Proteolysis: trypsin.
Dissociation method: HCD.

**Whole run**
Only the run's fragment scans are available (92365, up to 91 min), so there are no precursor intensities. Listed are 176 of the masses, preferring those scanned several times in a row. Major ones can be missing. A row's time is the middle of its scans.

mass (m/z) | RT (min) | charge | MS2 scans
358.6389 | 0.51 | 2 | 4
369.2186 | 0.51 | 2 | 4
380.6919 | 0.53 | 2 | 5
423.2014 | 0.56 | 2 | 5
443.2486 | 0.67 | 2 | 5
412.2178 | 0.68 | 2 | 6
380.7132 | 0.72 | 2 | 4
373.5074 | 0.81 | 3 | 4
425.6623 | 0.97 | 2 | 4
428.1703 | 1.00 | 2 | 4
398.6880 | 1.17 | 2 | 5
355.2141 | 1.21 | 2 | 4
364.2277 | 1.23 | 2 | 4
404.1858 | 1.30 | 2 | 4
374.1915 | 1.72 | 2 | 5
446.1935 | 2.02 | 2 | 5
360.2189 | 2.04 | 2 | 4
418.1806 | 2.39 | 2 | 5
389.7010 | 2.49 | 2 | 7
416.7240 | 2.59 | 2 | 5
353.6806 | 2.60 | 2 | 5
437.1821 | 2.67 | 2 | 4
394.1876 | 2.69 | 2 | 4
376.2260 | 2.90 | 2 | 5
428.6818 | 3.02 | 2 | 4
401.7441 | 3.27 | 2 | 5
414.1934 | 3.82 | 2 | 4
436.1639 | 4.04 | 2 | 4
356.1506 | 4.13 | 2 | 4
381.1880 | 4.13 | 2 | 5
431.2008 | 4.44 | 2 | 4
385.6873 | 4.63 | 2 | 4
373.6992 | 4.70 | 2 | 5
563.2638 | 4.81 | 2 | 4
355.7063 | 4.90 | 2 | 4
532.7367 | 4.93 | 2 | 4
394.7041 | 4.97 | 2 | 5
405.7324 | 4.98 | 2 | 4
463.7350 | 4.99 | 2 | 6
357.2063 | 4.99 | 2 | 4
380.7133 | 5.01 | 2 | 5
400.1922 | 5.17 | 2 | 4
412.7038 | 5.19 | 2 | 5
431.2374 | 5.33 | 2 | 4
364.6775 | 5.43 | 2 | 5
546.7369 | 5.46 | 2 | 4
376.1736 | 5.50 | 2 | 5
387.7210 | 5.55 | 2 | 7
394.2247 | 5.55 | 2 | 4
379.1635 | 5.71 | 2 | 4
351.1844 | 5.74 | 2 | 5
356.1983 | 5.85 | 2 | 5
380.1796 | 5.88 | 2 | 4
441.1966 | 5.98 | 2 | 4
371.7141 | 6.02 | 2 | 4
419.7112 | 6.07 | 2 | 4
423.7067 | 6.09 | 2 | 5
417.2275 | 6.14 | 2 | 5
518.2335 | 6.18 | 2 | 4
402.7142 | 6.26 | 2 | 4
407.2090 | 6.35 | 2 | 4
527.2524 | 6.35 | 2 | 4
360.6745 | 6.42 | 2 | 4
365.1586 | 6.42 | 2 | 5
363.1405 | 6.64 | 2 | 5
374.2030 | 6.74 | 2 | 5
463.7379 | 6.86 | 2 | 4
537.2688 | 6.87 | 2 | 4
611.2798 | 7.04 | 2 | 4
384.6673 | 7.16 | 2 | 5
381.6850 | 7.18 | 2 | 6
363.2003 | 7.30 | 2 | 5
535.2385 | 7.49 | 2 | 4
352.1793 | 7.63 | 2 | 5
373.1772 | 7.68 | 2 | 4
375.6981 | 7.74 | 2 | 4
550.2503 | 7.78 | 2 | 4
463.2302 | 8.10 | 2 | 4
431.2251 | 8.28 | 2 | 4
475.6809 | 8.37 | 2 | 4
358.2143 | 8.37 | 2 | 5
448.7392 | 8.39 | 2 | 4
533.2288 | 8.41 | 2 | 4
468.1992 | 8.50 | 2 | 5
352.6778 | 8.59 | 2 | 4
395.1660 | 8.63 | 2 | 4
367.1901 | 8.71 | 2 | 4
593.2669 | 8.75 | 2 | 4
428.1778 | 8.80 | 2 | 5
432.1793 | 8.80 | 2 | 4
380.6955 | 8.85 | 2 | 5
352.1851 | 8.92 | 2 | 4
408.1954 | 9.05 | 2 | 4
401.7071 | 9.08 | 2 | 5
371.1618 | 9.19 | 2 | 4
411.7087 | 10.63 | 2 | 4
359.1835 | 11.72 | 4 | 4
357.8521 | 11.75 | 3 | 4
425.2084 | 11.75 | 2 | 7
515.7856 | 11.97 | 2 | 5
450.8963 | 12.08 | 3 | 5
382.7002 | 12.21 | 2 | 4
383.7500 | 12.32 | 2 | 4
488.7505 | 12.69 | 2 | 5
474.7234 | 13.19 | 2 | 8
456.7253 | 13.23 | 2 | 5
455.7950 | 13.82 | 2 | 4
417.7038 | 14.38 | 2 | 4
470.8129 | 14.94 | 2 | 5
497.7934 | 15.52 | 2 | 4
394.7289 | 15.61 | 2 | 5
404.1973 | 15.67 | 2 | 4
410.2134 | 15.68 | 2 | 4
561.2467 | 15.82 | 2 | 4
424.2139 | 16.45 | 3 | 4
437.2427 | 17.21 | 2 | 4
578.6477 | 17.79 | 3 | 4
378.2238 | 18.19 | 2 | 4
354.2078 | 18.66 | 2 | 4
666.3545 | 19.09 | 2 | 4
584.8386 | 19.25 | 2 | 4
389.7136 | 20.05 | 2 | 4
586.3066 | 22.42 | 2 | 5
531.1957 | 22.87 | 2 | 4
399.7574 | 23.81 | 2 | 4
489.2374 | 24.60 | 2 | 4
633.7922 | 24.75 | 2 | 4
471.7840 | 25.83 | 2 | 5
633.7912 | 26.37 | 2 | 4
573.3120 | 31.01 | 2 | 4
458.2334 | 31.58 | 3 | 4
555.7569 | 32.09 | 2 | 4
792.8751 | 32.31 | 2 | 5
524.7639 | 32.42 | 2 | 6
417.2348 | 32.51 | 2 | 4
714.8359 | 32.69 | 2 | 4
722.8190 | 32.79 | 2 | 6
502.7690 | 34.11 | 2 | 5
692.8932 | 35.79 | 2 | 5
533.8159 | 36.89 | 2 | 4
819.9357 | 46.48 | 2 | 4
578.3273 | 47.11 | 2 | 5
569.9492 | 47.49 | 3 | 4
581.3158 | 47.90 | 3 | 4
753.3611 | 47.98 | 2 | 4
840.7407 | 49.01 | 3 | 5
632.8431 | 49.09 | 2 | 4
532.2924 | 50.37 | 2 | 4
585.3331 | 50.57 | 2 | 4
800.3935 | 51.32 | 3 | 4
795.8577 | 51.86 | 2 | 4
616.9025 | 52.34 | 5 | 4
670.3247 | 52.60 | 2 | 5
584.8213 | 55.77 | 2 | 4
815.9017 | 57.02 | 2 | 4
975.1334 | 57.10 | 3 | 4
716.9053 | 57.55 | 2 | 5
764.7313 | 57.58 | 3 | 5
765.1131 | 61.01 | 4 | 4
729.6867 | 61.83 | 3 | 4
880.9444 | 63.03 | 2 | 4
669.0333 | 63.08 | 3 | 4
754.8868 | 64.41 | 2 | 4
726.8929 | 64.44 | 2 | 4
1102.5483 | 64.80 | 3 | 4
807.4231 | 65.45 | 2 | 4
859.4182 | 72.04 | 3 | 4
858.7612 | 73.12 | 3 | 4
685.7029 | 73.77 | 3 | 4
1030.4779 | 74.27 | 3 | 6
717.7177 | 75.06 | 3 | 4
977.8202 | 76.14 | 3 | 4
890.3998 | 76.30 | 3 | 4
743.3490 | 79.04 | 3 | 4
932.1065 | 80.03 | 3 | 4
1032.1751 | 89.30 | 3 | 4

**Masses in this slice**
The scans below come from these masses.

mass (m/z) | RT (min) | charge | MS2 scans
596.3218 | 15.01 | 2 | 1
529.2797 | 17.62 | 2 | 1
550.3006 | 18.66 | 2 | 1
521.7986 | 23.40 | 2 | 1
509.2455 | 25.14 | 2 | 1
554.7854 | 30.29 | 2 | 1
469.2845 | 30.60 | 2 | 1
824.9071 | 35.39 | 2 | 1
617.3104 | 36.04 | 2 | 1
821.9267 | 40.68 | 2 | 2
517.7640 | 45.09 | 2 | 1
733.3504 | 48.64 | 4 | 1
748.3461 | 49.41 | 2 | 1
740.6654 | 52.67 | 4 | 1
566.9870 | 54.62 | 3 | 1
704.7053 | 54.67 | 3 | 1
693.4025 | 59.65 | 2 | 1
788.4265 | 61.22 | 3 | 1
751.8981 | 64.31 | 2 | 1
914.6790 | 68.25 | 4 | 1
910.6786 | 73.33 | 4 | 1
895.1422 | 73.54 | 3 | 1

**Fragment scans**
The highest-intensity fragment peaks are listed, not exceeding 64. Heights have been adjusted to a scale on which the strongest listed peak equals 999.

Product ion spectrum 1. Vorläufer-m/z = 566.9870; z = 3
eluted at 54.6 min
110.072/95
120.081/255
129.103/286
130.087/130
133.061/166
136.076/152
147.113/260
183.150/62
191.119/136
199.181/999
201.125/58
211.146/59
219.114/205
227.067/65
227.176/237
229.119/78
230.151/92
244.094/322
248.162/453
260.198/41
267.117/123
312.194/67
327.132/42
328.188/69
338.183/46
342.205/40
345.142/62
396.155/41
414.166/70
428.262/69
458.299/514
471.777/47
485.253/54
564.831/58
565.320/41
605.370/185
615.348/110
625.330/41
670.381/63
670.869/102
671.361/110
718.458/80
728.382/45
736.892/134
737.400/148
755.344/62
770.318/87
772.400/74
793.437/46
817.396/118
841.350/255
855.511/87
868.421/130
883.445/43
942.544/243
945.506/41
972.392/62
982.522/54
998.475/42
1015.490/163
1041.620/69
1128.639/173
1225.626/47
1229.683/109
Possible identities:
1. LLDQTSVSHLFPITK (confidence 99%)
Fragment matches: immonium H (110.07); immonium F (120.08); y1-H2O (129.10); y1-NH3 (130.09); y1 (147.11); internal-PI-CO (183.15); a2 (199.18); internal-LD-CO (201.13); internal-PI (211.15); b2 (227.18); internal-LD (229.12); y2-H2O (230.15); internal-DQ (244.09); y2 (248.16); internal-PIT (312.19); internal-DQT-H2O (327.13); internal-SHL (338.18); b3 (342.21); internal-DQT (345.14); y7 2+ (428.26); y4 (458.30); y8 2+ (471.78); internal-SHLF (485.25); y10 2+ (564.83); y5 (605.37); y11 2+ (615.35); y12-H2O 2+ (670.38); y12-NH3 2+ (670.87); y6 (718.46); y13-NH3 2+ (728.38); y13 2+ (736.89); y13 2+ isotope (737.40); y14 2+ (793.44); y7 (855.51); y8 (942.54); y9 (1041.62); y10 (1128.64); y11 (1229.68)

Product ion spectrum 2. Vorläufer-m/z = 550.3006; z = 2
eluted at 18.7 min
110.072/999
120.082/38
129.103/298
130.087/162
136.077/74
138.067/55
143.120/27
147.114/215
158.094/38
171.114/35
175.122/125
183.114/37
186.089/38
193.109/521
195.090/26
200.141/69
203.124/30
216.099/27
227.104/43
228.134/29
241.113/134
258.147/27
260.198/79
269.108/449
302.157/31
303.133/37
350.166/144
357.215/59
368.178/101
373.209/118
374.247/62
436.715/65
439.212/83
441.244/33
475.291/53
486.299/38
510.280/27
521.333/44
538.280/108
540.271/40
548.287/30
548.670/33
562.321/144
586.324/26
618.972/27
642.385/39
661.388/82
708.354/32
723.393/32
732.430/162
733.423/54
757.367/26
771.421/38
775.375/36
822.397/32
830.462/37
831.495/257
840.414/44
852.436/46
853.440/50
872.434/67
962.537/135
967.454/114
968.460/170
Possible identities:
1. HMVAVSTNLK (confidence 99%)
Fragment matches: immonium H (110.07); y1-H2O (129.10); y1-NH3 (130.09); internal-VA-CO (143.12); y1 (147.11); internal-VA (171.11); internal-NL-CO (200.14); internal-TN (216.10); internal-NL (228.13); a2 (241.11); internal-AVS (258.15); y2 (260.20); b2 (269.11); internal-MVA (302.16); internal-STN (303.13); b3-H2O (350.17); y3-NH3 (357.22); b3 (368.18); y3 (374.25); b4 (439.21); y4 (475.29); b5 (538.28); y5 (562.32); y6 (661.39); b7-H2O (708.35); y7 (732.43); b8-H2O (822.40); y8 (831.50); b8 (840.41); y9 (962.54)

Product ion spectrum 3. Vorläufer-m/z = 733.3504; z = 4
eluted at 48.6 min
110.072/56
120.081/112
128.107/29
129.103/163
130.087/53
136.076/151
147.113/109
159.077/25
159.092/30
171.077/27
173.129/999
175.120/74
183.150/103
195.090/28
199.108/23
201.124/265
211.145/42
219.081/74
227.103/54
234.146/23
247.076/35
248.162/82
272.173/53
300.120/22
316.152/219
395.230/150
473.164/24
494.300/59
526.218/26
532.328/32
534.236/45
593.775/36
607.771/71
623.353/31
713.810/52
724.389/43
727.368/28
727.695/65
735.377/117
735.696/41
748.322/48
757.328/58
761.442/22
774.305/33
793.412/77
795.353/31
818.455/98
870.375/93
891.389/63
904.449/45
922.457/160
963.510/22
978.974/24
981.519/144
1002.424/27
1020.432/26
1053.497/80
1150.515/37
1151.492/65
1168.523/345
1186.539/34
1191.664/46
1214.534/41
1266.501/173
Possible identities:
1. ARNDNSHGTNFPDSPEPIYGTQFLPR (confidence 90%)
Fragment matches: immonium H (110.07); immonium F (120.08); immonium Y (136.08); y1 (175.12); y2 (272.17); internal-PDS (300.12); internal-PDSPE (526.22); y4 (532.33); b10 2+ (534.24); b11 2+ (607.77); b13 2+ (713.81); b14-H2O 2+ (748.32); b14 2+ (757.33); b7 (795.35); y7 (818.46); b16 2+ (870.38); y8-H2O (963.51); y8 (981.52); a11 (1186.54); y10 (1191.66); b11 (1214.53)

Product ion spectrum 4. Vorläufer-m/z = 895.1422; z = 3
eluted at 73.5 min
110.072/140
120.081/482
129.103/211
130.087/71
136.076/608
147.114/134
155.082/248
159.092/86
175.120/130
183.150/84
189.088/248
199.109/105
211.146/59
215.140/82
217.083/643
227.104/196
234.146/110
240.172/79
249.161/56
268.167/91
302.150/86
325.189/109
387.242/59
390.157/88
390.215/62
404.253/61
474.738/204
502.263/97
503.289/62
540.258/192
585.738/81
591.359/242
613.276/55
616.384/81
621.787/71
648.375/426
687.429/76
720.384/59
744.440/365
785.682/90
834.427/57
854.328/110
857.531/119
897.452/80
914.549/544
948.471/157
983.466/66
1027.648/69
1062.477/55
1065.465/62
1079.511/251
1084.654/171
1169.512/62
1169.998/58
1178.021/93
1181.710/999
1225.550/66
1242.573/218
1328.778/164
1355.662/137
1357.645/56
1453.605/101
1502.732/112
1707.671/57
Possible identities:
1. IGHVNQANNMYLFPGIGLGALLSGAR (confidence 99%)
Fragment matches: immonium H (110.07); immonium F (120.08); immonium Y (136.08); internal-PG (155.08); y1 (175.12); internal-PGI (268.17); internal-FPG (302.15); internal-PGIG (325.19); y4 (390.22); b9 2+ (474.74); b10 2+ (540.26); y13 2+ (591.36); b11-NH3 2+ (613.28); y6 (616.38); b11 2+ (621.79); b7 (720.38); y8 (744.44); b8 (834.43); y9 (857.53); y10 (914.55); b9 (948.47); b10-NH3 (1062.48); b10 (1079.51); y12 (1084.65); y13 (1181.71); b11-NH3 (1225.55); b11 (1242.57); y14 (1328.78); b12 (1355.66); b13 (1502.73)

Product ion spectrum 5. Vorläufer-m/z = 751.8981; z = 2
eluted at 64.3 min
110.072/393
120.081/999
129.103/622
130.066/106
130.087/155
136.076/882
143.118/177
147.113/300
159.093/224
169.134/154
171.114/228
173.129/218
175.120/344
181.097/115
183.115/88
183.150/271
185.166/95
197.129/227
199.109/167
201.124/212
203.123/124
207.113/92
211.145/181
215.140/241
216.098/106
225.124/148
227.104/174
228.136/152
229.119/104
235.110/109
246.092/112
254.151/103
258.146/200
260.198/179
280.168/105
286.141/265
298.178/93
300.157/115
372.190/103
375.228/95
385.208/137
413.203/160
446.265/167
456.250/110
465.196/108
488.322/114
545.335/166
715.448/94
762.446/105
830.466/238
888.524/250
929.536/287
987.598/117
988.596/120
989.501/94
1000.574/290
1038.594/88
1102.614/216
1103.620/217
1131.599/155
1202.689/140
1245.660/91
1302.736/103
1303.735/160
Possible identities:
1. SGINMAVDAVVADLK (confidence 99%)
Fragment matches: y1-H2O (129.10); y1-NH3 (130.09); y1 (147.11); b3 (258.15); y2 (260.20); internal-AVD (286.14); internal-ADL (300.16); b4 (372.19); y3 (375.23); internal-VDAV (385.21); y4 (446.27); y5 (545.34); y7 (715.45); y8 (830.47); y9 (929.54); y10 (1000.57); y12 (1245.66)

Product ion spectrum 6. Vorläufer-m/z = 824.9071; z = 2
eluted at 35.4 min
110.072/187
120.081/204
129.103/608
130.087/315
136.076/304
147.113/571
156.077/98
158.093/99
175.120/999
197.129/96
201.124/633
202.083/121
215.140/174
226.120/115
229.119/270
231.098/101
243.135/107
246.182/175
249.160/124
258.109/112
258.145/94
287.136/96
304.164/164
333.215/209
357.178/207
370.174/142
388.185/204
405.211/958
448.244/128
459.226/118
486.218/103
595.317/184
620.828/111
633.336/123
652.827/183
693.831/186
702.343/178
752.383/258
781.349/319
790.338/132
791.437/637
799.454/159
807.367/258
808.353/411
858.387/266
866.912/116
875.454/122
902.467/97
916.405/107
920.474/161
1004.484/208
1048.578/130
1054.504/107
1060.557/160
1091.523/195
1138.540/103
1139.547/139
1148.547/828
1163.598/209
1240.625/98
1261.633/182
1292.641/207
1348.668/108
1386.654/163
Possible identities:
1. DLQEDKEPVFDSVK (confidence 99%)
Fragment matches: immonium F (120.08); y1-H2O (129.10); y1-NH3 (130.09); y1 (147.11); a2 (201.12); b2 (229.12); y2 (246.18); y3 (333.22); b3 (357.18); y4 (448.24); internal-PVFD (459.23); b4 (486.22); y5 (595.32); y12-NH3 2+ (702.34); y7 (791.44); b7 (858.39); y8-H2O (902.47); y8 (920.47); y9 (1048.58); b9 (1054.50); y10 (1163.60); y11 (1292.64)

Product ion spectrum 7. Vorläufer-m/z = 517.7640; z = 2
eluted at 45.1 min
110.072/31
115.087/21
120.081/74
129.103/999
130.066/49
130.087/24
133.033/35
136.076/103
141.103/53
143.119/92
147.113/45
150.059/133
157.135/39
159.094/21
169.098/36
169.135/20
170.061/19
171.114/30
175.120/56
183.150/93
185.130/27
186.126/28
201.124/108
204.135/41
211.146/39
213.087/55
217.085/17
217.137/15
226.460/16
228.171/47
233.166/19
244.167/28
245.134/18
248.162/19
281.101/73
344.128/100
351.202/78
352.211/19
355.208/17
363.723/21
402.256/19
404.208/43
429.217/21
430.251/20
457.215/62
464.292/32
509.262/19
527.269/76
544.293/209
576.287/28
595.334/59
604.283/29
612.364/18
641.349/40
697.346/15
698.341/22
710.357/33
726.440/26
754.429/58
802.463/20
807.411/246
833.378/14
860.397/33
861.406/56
Possible identities:
1. KMGINPIMM (confidence 99%)
Fragment matches: y1 (150.06); y2 (281.10); a4 (402.26); b4 (430.25); b5-NH3 (527.27); b5 (544.29); b6 (641.35); a7 (726.44); b7 (754.43)

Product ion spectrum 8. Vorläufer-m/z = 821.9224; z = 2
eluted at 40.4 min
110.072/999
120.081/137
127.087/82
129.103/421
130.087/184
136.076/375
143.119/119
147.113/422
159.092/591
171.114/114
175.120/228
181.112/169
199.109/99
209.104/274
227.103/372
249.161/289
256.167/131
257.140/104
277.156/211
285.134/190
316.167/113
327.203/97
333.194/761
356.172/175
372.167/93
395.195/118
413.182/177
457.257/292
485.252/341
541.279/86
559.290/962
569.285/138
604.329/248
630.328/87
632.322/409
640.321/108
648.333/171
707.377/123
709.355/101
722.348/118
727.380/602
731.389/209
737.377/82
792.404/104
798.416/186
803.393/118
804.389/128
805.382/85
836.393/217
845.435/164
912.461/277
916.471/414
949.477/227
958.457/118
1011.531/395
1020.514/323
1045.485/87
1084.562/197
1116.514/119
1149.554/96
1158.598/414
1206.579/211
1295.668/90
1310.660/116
Possible identities:
1. LYAHFVNAPAPEWK (confidence 99%)
Fragment matches: immonium H (110.07); immonium F (120.08); y1-H2O (129.10); y1-NH3 (130.09); immonium Y (136.08); y1 (147.11); immonium W (159.09); internal-PE-CO (199.11); internal-AH (209.10); internal-PE (227.10); a2 (249.16); internal-HF-CO (257.14); b2 (277.16); internal-HF (285.13); y2-NH3 (316.17); y2 (333.19); internal-AHF (356.17); internal-YAH (372.17); internal-PAPE (395.20); internal-PEW (413.18); a4 (457.26); b4 (485.25); y4-H2O (541.28); y4 (559.29); a5 (604.33); y5 (630.33); b5 (632.32); y11 2+ (648.33); y6 (727.38); b6 (731.39); y7 (798.42); b7 (845.44); y8 (912.46); b8 (916.47); y9 (1011.53); b10 (1084.56); y10 (1158.60); y11 (1295.67); b12 (1310.66)
Probably co-isolated: GVVVAVASPDDVEAANK [z=2] - b3 (256.17); y9 (958.46); y10 (1045.49); y11 (1116.51)

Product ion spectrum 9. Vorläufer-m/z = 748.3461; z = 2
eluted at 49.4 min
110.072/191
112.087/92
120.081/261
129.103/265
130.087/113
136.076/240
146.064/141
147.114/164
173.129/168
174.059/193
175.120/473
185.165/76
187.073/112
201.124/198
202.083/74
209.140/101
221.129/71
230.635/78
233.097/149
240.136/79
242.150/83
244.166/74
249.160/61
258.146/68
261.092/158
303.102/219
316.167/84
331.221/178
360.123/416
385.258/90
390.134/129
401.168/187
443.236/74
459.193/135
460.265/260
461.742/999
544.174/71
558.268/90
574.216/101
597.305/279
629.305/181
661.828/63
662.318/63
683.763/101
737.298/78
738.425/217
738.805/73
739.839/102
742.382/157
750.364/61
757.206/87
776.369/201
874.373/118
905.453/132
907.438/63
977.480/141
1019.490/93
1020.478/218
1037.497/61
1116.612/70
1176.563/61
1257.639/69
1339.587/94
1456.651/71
Possible identities:
1. [Acetyl]-MEGVDYLADERR (confidence 99%)
Fragment matches: immonium R-NH3 (112.09); immonium Y (136.08); a1 (146.06); b1 (174.06); y1 (175.12); internal-EG (187.07); b2 (303.10); y2 (331.22); b3 (360.12); internal-EGVD (401.17); y3-NH3 (443.24); b4 (459.19); y3 (460.27); y7 2+ (461.74); y4-NH3 (558.27); b5 (574.22); y10 2+ (597.31); y5-NH3 (629.31); y11 2+ (661.83); prec-NH3 2+ (739.84); y6-NH3 (742.38); y7-NH3 (905.45); y8-H2O (1019.49); y8-NH3 (1020.48); y8 (1037.50); y10-NH3 (1176.56)

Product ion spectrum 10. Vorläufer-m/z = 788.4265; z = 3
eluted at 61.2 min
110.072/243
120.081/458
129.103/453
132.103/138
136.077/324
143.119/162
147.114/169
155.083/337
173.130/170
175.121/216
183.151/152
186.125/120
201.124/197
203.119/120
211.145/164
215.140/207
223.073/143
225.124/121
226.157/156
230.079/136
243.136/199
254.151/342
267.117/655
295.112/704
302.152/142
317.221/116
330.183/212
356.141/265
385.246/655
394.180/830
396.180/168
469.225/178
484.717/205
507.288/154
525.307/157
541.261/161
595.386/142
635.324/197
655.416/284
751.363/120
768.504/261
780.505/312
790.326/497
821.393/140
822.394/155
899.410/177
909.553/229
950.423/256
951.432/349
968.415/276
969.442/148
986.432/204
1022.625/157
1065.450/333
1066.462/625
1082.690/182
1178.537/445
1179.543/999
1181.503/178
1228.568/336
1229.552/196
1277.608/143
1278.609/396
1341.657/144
Possible identities:
1. MSHISTGGGASLELLEGKPLPGVL (confidence 90%)
Fragment matches: immonium H (110.07); y1 (132.10); internal-PGV (254.15); b3 (356.14); y4 (385.25); b4 (469.23); b11-H2O 2+ (484.72); b12-H2O 2+ (541.26); y6 (595.39); y8 (780.51); b10 (899.41); y9 (909.55); b11 (986.43); y10 (1022.63); b13 (1228.57); b14 (1341.66)

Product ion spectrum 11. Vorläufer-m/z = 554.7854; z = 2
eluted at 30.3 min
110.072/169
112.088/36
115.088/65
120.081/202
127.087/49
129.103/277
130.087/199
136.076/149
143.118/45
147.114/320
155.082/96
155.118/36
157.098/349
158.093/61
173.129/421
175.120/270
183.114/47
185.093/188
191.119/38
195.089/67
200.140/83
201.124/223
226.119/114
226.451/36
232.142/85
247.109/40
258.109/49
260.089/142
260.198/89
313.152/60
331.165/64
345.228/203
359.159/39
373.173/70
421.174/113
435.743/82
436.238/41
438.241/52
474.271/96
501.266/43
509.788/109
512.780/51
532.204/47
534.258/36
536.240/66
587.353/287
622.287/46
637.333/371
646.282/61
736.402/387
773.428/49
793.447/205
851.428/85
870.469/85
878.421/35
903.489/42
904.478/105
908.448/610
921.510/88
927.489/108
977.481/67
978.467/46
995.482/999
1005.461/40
Possible identities:
1. ISGDVYEGIR (confidence 99%)
Fragment matches: immonium R-NH3 (112.09); immonium Y (136.08); y1-NH3 (158.09); a2 (173.13); y1 (175.12); b2-H2O (183.11); b2 (201.12); internal-SGD (260.09); y3 (345.23); internal-SGDV (359.16); b4 (373.17); y4 (474.27); y5 (637.33); y6 (736.40); y7 (851.43); y8 (908.45); y9-H2O (977.48); y9 (995.48)

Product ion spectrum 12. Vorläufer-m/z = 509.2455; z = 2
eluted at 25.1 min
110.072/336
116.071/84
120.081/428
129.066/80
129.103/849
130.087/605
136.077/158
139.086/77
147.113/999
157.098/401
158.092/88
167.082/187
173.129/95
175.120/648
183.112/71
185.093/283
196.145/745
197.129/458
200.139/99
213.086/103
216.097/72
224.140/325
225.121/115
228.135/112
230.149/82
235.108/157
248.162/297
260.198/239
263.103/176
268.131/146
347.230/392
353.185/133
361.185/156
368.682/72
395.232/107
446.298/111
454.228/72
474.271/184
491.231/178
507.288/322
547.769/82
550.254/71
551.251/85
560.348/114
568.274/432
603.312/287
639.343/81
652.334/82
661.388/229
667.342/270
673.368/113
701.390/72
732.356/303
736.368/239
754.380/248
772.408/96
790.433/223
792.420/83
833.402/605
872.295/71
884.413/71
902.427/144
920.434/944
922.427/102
Possible identities:
1. PSTEEIADR (confidence 99%)
Fragment matches: a2 (157.10); y1-NH3 (158.09); b2-H2O (167.08); y1 (175.12); b2 (185.09); b3-H2O (268.13); y3 (361.19); y4 (474.27); y5 (603.31); y6 (732.36); y7 (833.40); y8-H2O (902.43); y8 (920.43)

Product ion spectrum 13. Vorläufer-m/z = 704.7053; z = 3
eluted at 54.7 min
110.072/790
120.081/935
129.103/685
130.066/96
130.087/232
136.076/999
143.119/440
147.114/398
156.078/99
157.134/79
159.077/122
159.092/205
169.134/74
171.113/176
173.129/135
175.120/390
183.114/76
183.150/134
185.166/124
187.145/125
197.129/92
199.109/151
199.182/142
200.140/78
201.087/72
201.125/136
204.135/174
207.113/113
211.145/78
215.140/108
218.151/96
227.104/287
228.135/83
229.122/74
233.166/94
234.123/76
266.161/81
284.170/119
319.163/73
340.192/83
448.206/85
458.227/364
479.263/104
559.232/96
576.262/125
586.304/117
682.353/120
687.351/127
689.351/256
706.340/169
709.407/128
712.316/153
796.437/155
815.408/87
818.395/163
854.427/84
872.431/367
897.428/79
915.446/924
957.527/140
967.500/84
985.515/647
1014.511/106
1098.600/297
Possible identities:
1. SFTIHTGAGLIVPEIQEDGK (confidence 99%)
Fragment matches: immonium H (110.07); immonium F (120.08); y1-H2O (129.10); y1-NH3 (130.09); internal-GL-CO (143.12); y1 (147.11); internal-TG (159.08); internal-VP-CO (169.13); internal-GL (171.11); internal-TI-CO (187.15); internal-VP (197.13); internal-PE-CO (199.11); y2 (204.14); a2 (207.11); internal-TI (215.14); internal-PE (227.10); y3 (319.16); y4 (448.21); y8 2+ (458.23); y5 (576.26); b5 (586.30); b6 (687.35); y6 (689.35); internal-PEIQED (712.32); b8 (815.41); y7 (818.40); b9-H2O (854.43); b9 (872.43); y8-H2O (897.43); y8 (915.45); b10-H2O (967.50); b10 (985.52); y9 (1014.51); b11 (1098.60)

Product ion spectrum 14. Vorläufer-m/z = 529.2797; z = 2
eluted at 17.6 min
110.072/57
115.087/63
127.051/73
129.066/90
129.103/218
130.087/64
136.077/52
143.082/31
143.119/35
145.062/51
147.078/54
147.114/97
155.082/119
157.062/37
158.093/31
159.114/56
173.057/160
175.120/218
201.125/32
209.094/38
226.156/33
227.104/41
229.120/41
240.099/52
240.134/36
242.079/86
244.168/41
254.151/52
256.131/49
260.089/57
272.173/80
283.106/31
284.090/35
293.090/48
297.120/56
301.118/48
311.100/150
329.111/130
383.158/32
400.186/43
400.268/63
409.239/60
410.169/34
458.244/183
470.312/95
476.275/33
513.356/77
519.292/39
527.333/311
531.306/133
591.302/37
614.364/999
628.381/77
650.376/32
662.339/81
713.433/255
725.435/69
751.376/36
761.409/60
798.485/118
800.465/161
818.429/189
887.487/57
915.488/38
Possible identities:
1. AAPGVADTVEK (confidence 99%)
Fragment matches: a2 (115.09); y1-H2O (129.10); y1-NH3 (130.09); b2 (143.08); y1 (147.11); b3 (240.13); y9 2+ (458.24); y4 (476.28); y5 (591.30); y6 (662.34); y7 (761.41); y8 (818.43); y9 (915.49)

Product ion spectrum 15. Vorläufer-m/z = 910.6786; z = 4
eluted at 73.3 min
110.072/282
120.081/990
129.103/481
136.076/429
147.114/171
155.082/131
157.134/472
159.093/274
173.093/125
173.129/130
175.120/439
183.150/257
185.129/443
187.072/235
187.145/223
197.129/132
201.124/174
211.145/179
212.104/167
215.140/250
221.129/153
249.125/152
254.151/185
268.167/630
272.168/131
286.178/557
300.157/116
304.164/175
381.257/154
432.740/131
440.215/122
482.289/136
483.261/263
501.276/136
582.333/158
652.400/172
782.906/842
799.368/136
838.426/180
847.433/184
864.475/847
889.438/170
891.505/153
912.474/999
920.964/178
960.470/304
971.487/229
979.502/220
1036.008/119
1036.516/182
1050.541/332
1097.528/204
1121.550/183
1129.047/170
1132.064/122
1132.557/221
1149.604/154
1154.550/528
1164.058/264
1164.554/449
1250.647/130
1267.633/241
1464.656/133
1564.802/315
Possible identities:
1. ATGATVVSTFADMEGEETFEPSLLGHAEEVVEER picked at isotope +2 (confidence 90%)
Fragment matches: immonium H (110.07); immonium F (120.08); b2-H2O (155.08); b2 (173.09); y1 (175.12); b3-H2O (212.10); internal-VVS-H2O (268.17); internal-VVS (286.18); y2 (304.16); b6-H2O (483.26); b7-H2O (582.33); y14 2+ (782.91); y15-H2O 2+ (838.43); y15 2+ (847.43); y7 (889.44); y16 2+ (920.96); y8 (960.47); y17 2+ (971.49); y18 2+ (1036.01); y18 2+ isotope (1036.52); y9 (1097.53); b12 (1121.55); y20 2+ (1129.05); y10 (1154.55); y11 (1267.63); y14 (1564.80)

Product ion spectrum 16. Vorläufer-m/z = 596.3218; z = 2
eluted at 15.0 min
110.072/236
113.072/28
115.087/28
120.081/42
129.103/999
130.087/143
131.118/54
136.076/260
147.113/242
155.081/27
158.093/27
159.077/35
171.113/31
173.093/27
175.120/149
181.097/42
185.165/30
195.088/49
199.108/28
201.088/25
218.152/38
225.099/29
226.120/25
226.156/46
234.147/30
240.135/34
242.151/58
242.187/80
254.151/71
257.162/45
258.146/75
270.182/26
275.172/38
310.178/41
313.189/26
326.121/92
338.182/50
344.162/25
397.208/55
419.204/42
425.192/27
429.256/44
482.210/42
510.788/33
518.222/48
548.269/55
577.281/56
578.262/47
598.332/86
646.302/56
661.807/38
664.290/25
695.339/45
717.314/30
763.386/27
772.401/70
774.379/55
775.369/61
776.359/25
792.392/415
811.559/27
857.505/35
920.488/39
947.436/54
Possible identities:
1. GTLKPFGSEQK (confidence 99%)
Fragment matches: immonium F (120.08); y1-H2O (129.10); y1-NH3 (130.09); y1 (147.11); b2 (159.08); b3-H2O (254.15); y2-H2O (257.16); y2-NH3 (258.15); y2 (275.17); y5 (548.27); y6 (695.34); y7-H2O (774.38); y7-NH3 (775.37); y7 (792.39); y8 (920.49)

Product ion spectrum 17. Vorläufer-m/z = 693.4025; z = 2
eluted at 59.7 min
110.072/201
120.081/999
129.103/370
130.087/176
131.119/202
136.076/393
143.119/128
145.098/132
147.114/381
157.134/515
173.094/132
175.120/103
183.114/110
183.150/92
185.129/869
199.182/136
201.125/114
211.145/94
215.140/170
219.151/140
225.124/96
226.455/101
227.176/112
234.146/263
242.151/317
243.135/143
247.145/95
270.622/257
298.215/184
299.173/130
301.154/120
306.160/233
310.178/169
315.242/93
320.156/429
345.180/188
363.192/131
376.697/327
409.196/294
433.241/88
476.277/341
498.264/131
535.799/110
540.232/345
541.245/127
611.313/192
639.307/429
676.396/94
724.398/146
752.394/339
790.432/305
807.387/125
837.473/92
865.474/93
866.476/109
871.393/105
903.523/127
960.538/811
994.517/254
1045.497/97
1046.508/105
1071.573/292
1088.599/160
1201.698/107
Possible identities:
1. LALQGLNSILESK (confidence 99%)
Fragment matches: y1-H2O (129.10); y1-NH3 (130.09); y1 (147.11); a2 (157.13); b2 (185.13); y2 (234.15); b3 (298.22); internal-LQG (299.17); y3-H2O (345.18); y3 (363.19); y4 (476.28); y10-H2O 2+ (535.80); y6 (676.40); y7 (790.43); y8 (903.52); y9 (960.54); y10-NH3 (1071.57); y10 (1088.60); y11 (1201.70)

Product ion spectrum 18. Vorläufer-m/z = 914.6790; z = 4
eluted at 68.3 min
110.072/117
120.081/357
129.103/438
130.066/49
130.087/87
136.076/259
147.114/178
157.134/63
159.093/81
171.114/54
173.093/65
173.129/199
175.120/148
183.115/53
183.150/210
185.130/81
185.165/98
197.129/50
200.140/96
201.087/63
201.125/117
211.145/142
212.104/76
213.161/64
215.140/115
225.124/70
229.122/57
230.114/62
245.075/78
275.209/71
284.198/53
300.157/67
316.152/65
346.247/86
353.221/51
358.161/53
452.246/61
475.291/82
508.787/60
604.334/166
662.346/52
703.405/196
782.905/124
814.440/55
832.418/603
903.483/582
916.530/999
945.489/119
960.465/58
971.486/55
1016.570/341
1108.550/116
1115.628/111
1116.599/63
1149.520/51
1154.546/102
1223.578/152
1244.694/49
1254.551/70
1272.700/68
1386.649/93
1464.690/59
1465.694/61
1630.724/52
Possible identities:
1. ATGATVVSTFADM[Oxidation]EGEETFEPSLLGHAEEVVEER picked at isotope +2 (confidence 60%)
2. another sequence or form (confidence 40%)
Fragment matches: immonium H (110.07); immonium F (120.08); b2 (173.09); y1 (175.12); b3-H2O (212.10); b3 (230.11); y14 2+ (782.91); y8 (960.47); y17 2+ (971.49); y10 (1154.55)

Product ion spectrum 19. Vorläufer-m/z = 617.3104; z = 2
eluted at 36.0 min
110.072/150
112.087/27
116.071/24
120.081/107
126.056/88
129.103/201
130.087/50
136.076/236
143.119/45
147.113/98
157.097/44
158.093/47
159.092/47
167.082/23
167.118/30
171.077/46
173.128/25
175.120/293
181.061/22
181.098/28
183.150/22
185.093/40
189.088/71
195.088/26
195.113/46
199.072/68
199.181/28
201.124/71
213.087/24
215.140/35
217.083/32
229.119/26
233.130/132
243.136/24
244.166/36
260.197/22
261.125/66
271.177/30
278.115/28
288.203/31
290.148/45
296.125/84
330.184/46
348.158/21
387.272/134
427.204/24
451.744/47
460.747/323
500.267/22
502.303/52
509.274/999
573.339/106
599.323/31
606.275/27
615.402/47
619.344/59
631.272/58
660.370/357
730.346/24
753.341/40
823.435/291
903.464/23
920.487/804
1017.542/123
Possible identities:
1. ESPPYSADVLR (confidence 99%)
Fragment matches: immonium R-NH3 (112.09); immonium Y (136.08); internal-SP-CO (157.10); y1-NH3 (158.09); internal-SP-H2O (167.08); internal-PP-CO (167.12); y1 (175.12); internal-SP (185.09); a2 (189.09); internal-PP (195.11); b2-H2O (199.07); b2 (217.08); internal-PY-CO (233.13); internal-PY (261.13); y2-NH3 (271.18); y2 (288.20); b3-H2O (296.13); internal-PYS (348.16); y3 (387.27); y8-H2O 2+ (451.74); y8 2+ (460.75); y9-H2O 2+ (500.27); y4 (502.30); y9 2+ (509.27); y5 (573.34); internal-PPYSAD (631.27); y6 (660.37); y7 (823.44); y8-NH3 (903.46); y8 (920.49); y9 (1017.54)

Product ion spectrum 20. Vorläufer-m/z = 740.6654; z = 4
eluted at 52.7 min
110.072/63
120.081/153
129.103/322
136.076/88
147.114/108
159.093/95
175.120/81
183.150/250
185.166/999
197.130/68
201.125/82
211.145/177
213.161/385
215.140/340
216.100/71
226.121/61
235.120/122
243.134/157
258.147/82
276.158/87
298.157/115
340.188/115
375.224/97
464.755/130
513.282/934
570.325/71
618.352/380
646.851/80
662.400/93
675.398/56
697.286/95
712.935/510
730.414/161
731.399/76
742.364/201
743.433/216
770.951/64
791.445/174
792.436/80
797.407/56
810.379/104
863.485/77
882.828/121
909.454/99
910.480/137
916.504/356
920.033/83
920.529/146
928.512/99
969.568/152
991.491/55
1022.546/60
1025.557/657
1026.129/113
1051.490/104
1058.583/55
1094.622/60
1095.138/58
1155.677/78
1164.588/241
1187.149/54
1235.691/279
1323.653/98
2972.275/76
Possible identities:
1. LVTGGTENHLVLWDLRPLGLTGNKVEK (confidence 90%)
Fragment matches: immonium H (110.07); y1-H2O (129.10); y1 (147.11); immonium W (159.09); a2 (185.17); b2 (213.16); internal-TGG (216.10); y2-H2O (258.15); y2 (276.16); y3 (375.22); y9-NH3 2+ (464.76); y13 2+ (712.94); y15 2+ (863.49); y24 3+ (882.83); b9 (909.45); y25 3+ (916.50); y16 2+ (920.03); y16 2+ isotope (920.53); y9-NH3 (928.51); y17 2+ (969.57); b10 (1022.55); y18 2+ (1026.13); y19 2+ (1094.62); y11 (1155.68)
Probably co-isolated: EIPLPHEFILNR [z=2] - y1 (175.12); b2 (243.13); b3 (340.19); y5 (662.40); y6 (791.45); y8 (1025.56); y10 (1235.69)

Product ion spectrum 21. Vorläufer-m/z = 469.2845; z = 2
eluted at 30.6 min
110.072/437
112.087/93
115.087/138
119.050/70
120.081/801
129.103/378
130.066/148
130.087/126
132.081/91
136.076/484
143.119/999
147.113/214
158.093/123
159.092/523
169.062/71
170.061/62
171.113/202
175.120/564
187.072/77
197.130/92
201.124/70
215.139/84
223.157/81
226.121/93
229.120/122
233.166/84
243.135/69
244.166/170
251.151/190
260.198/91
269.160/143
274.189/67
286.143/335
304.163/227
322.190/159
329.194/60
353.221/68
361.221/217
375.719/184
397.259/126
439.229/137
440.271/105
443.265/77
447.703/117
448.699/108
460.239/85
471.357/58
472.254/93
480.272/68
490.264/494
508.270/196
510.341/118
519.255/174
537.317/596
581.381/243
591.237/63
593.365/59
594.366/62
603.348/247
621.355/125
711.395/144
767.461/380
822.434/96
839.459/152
Possible identities:
1. AVWALHIK (confidence 99%)
Fragment matches: immonium H (110.07); y1-H2O (129.10); y1-NH3 (130.09); a2 (143.12); y1 (147.11); immonium W (159.09); b2 (171.11); y2 (260.20); internal-ALH (322.19); y6-NH3 2+ (375.72); y3 (397.26); internal-WALH (508.27); y4 (510.34); y5 (581.38); y6 (767.46)

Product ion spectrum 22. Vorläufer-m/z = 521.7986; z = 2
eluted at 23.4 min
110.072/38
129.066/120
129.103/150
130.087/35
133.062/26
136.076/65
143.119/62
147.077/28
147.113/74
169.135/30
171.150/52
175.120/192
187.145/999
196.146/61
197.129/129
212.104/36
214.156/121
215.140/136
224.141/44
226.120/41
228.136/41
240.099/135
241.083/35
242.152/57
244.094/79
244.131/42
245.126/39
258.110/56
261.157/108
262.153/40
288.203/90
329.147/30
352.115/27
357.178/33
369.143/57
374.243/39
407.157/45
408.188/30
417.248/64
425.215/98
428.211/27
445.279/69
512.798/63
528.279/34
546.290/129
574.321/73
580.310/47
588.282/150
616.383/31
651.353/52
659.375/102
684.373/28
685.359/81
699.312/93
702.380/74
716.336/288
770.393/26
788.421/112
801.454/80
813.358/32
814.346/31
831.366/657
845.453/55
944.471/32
Possible identities:
1. QLVQEALNK (confidence 99%)
Fragment matches: y1-H2O (129.10); y1-NH3 (130.09); y1 (147.11); a2 (214.16); b2-H2O (224.14); b2 (242.15); y2-NH3 (244.13); y2 (261.16); y3 (374.24); y4 (445.28); prec-H2O 2+ (512.80); y5 (574.32); b5-H2O (580.31); b6-H2O (651.35); y6-H2O (684.37); y6-NH3 (685.36); y6 (702.38); y7 (801.45)

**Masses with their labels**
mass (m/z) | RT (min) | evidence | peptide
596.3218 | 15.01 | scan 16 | GTLKPFGSEQK
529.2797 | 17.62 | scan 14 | AAPGVADTVEK
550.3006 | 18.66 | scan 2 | HMVAVSTNLK
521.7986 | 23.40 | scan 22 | QLVQEALNK
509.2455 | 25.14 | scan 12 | PSTEEIADR
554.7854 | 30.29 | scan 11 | ISGDVYEGIR
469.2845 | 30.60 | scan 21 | AVWALHIK
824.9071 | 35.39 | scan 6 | DLQEDKEPVFDSVK
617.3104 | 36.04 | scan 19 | ESPPYSADVLR
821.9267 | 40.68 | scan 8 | LYAHFVNAPAPEWK
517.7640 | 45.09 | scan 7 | KMGINPIMM
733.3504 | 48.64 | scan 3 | ARNDNSHGTNFPDSPEPIYGTQFLPR
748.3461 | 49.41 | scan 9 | [Acetyl]-MEGVDYLADERR
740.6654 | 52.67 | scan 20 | LVTGGTENHLVLWDLRPLGLTGNKVEK
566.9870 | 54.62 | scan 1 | LLDQTSVSHLFPITK
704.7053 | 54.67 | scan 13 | SFTIHTGAGLIVPEIQEDGK
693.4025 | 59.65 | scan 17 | LALQGLNSILESK
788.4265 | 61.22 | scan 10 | MSHISTGGGASLELLEGKPLPGVL
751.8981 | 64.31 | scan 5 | SGINMAVDAVVADLK
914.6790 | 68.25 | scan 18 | ATGATVVSTFADM[Oxidation]EGEETFEPSLLGHAEEVVEER picked at isotope +2 (uncertain)
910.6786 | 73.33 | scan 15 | ATGATVVSTFADMEGEETFEPSLLGHAEEVVEER picked at isotope +2
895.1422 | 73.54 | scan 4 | IGHVNQANNMYLFPGIGLGALLSGAR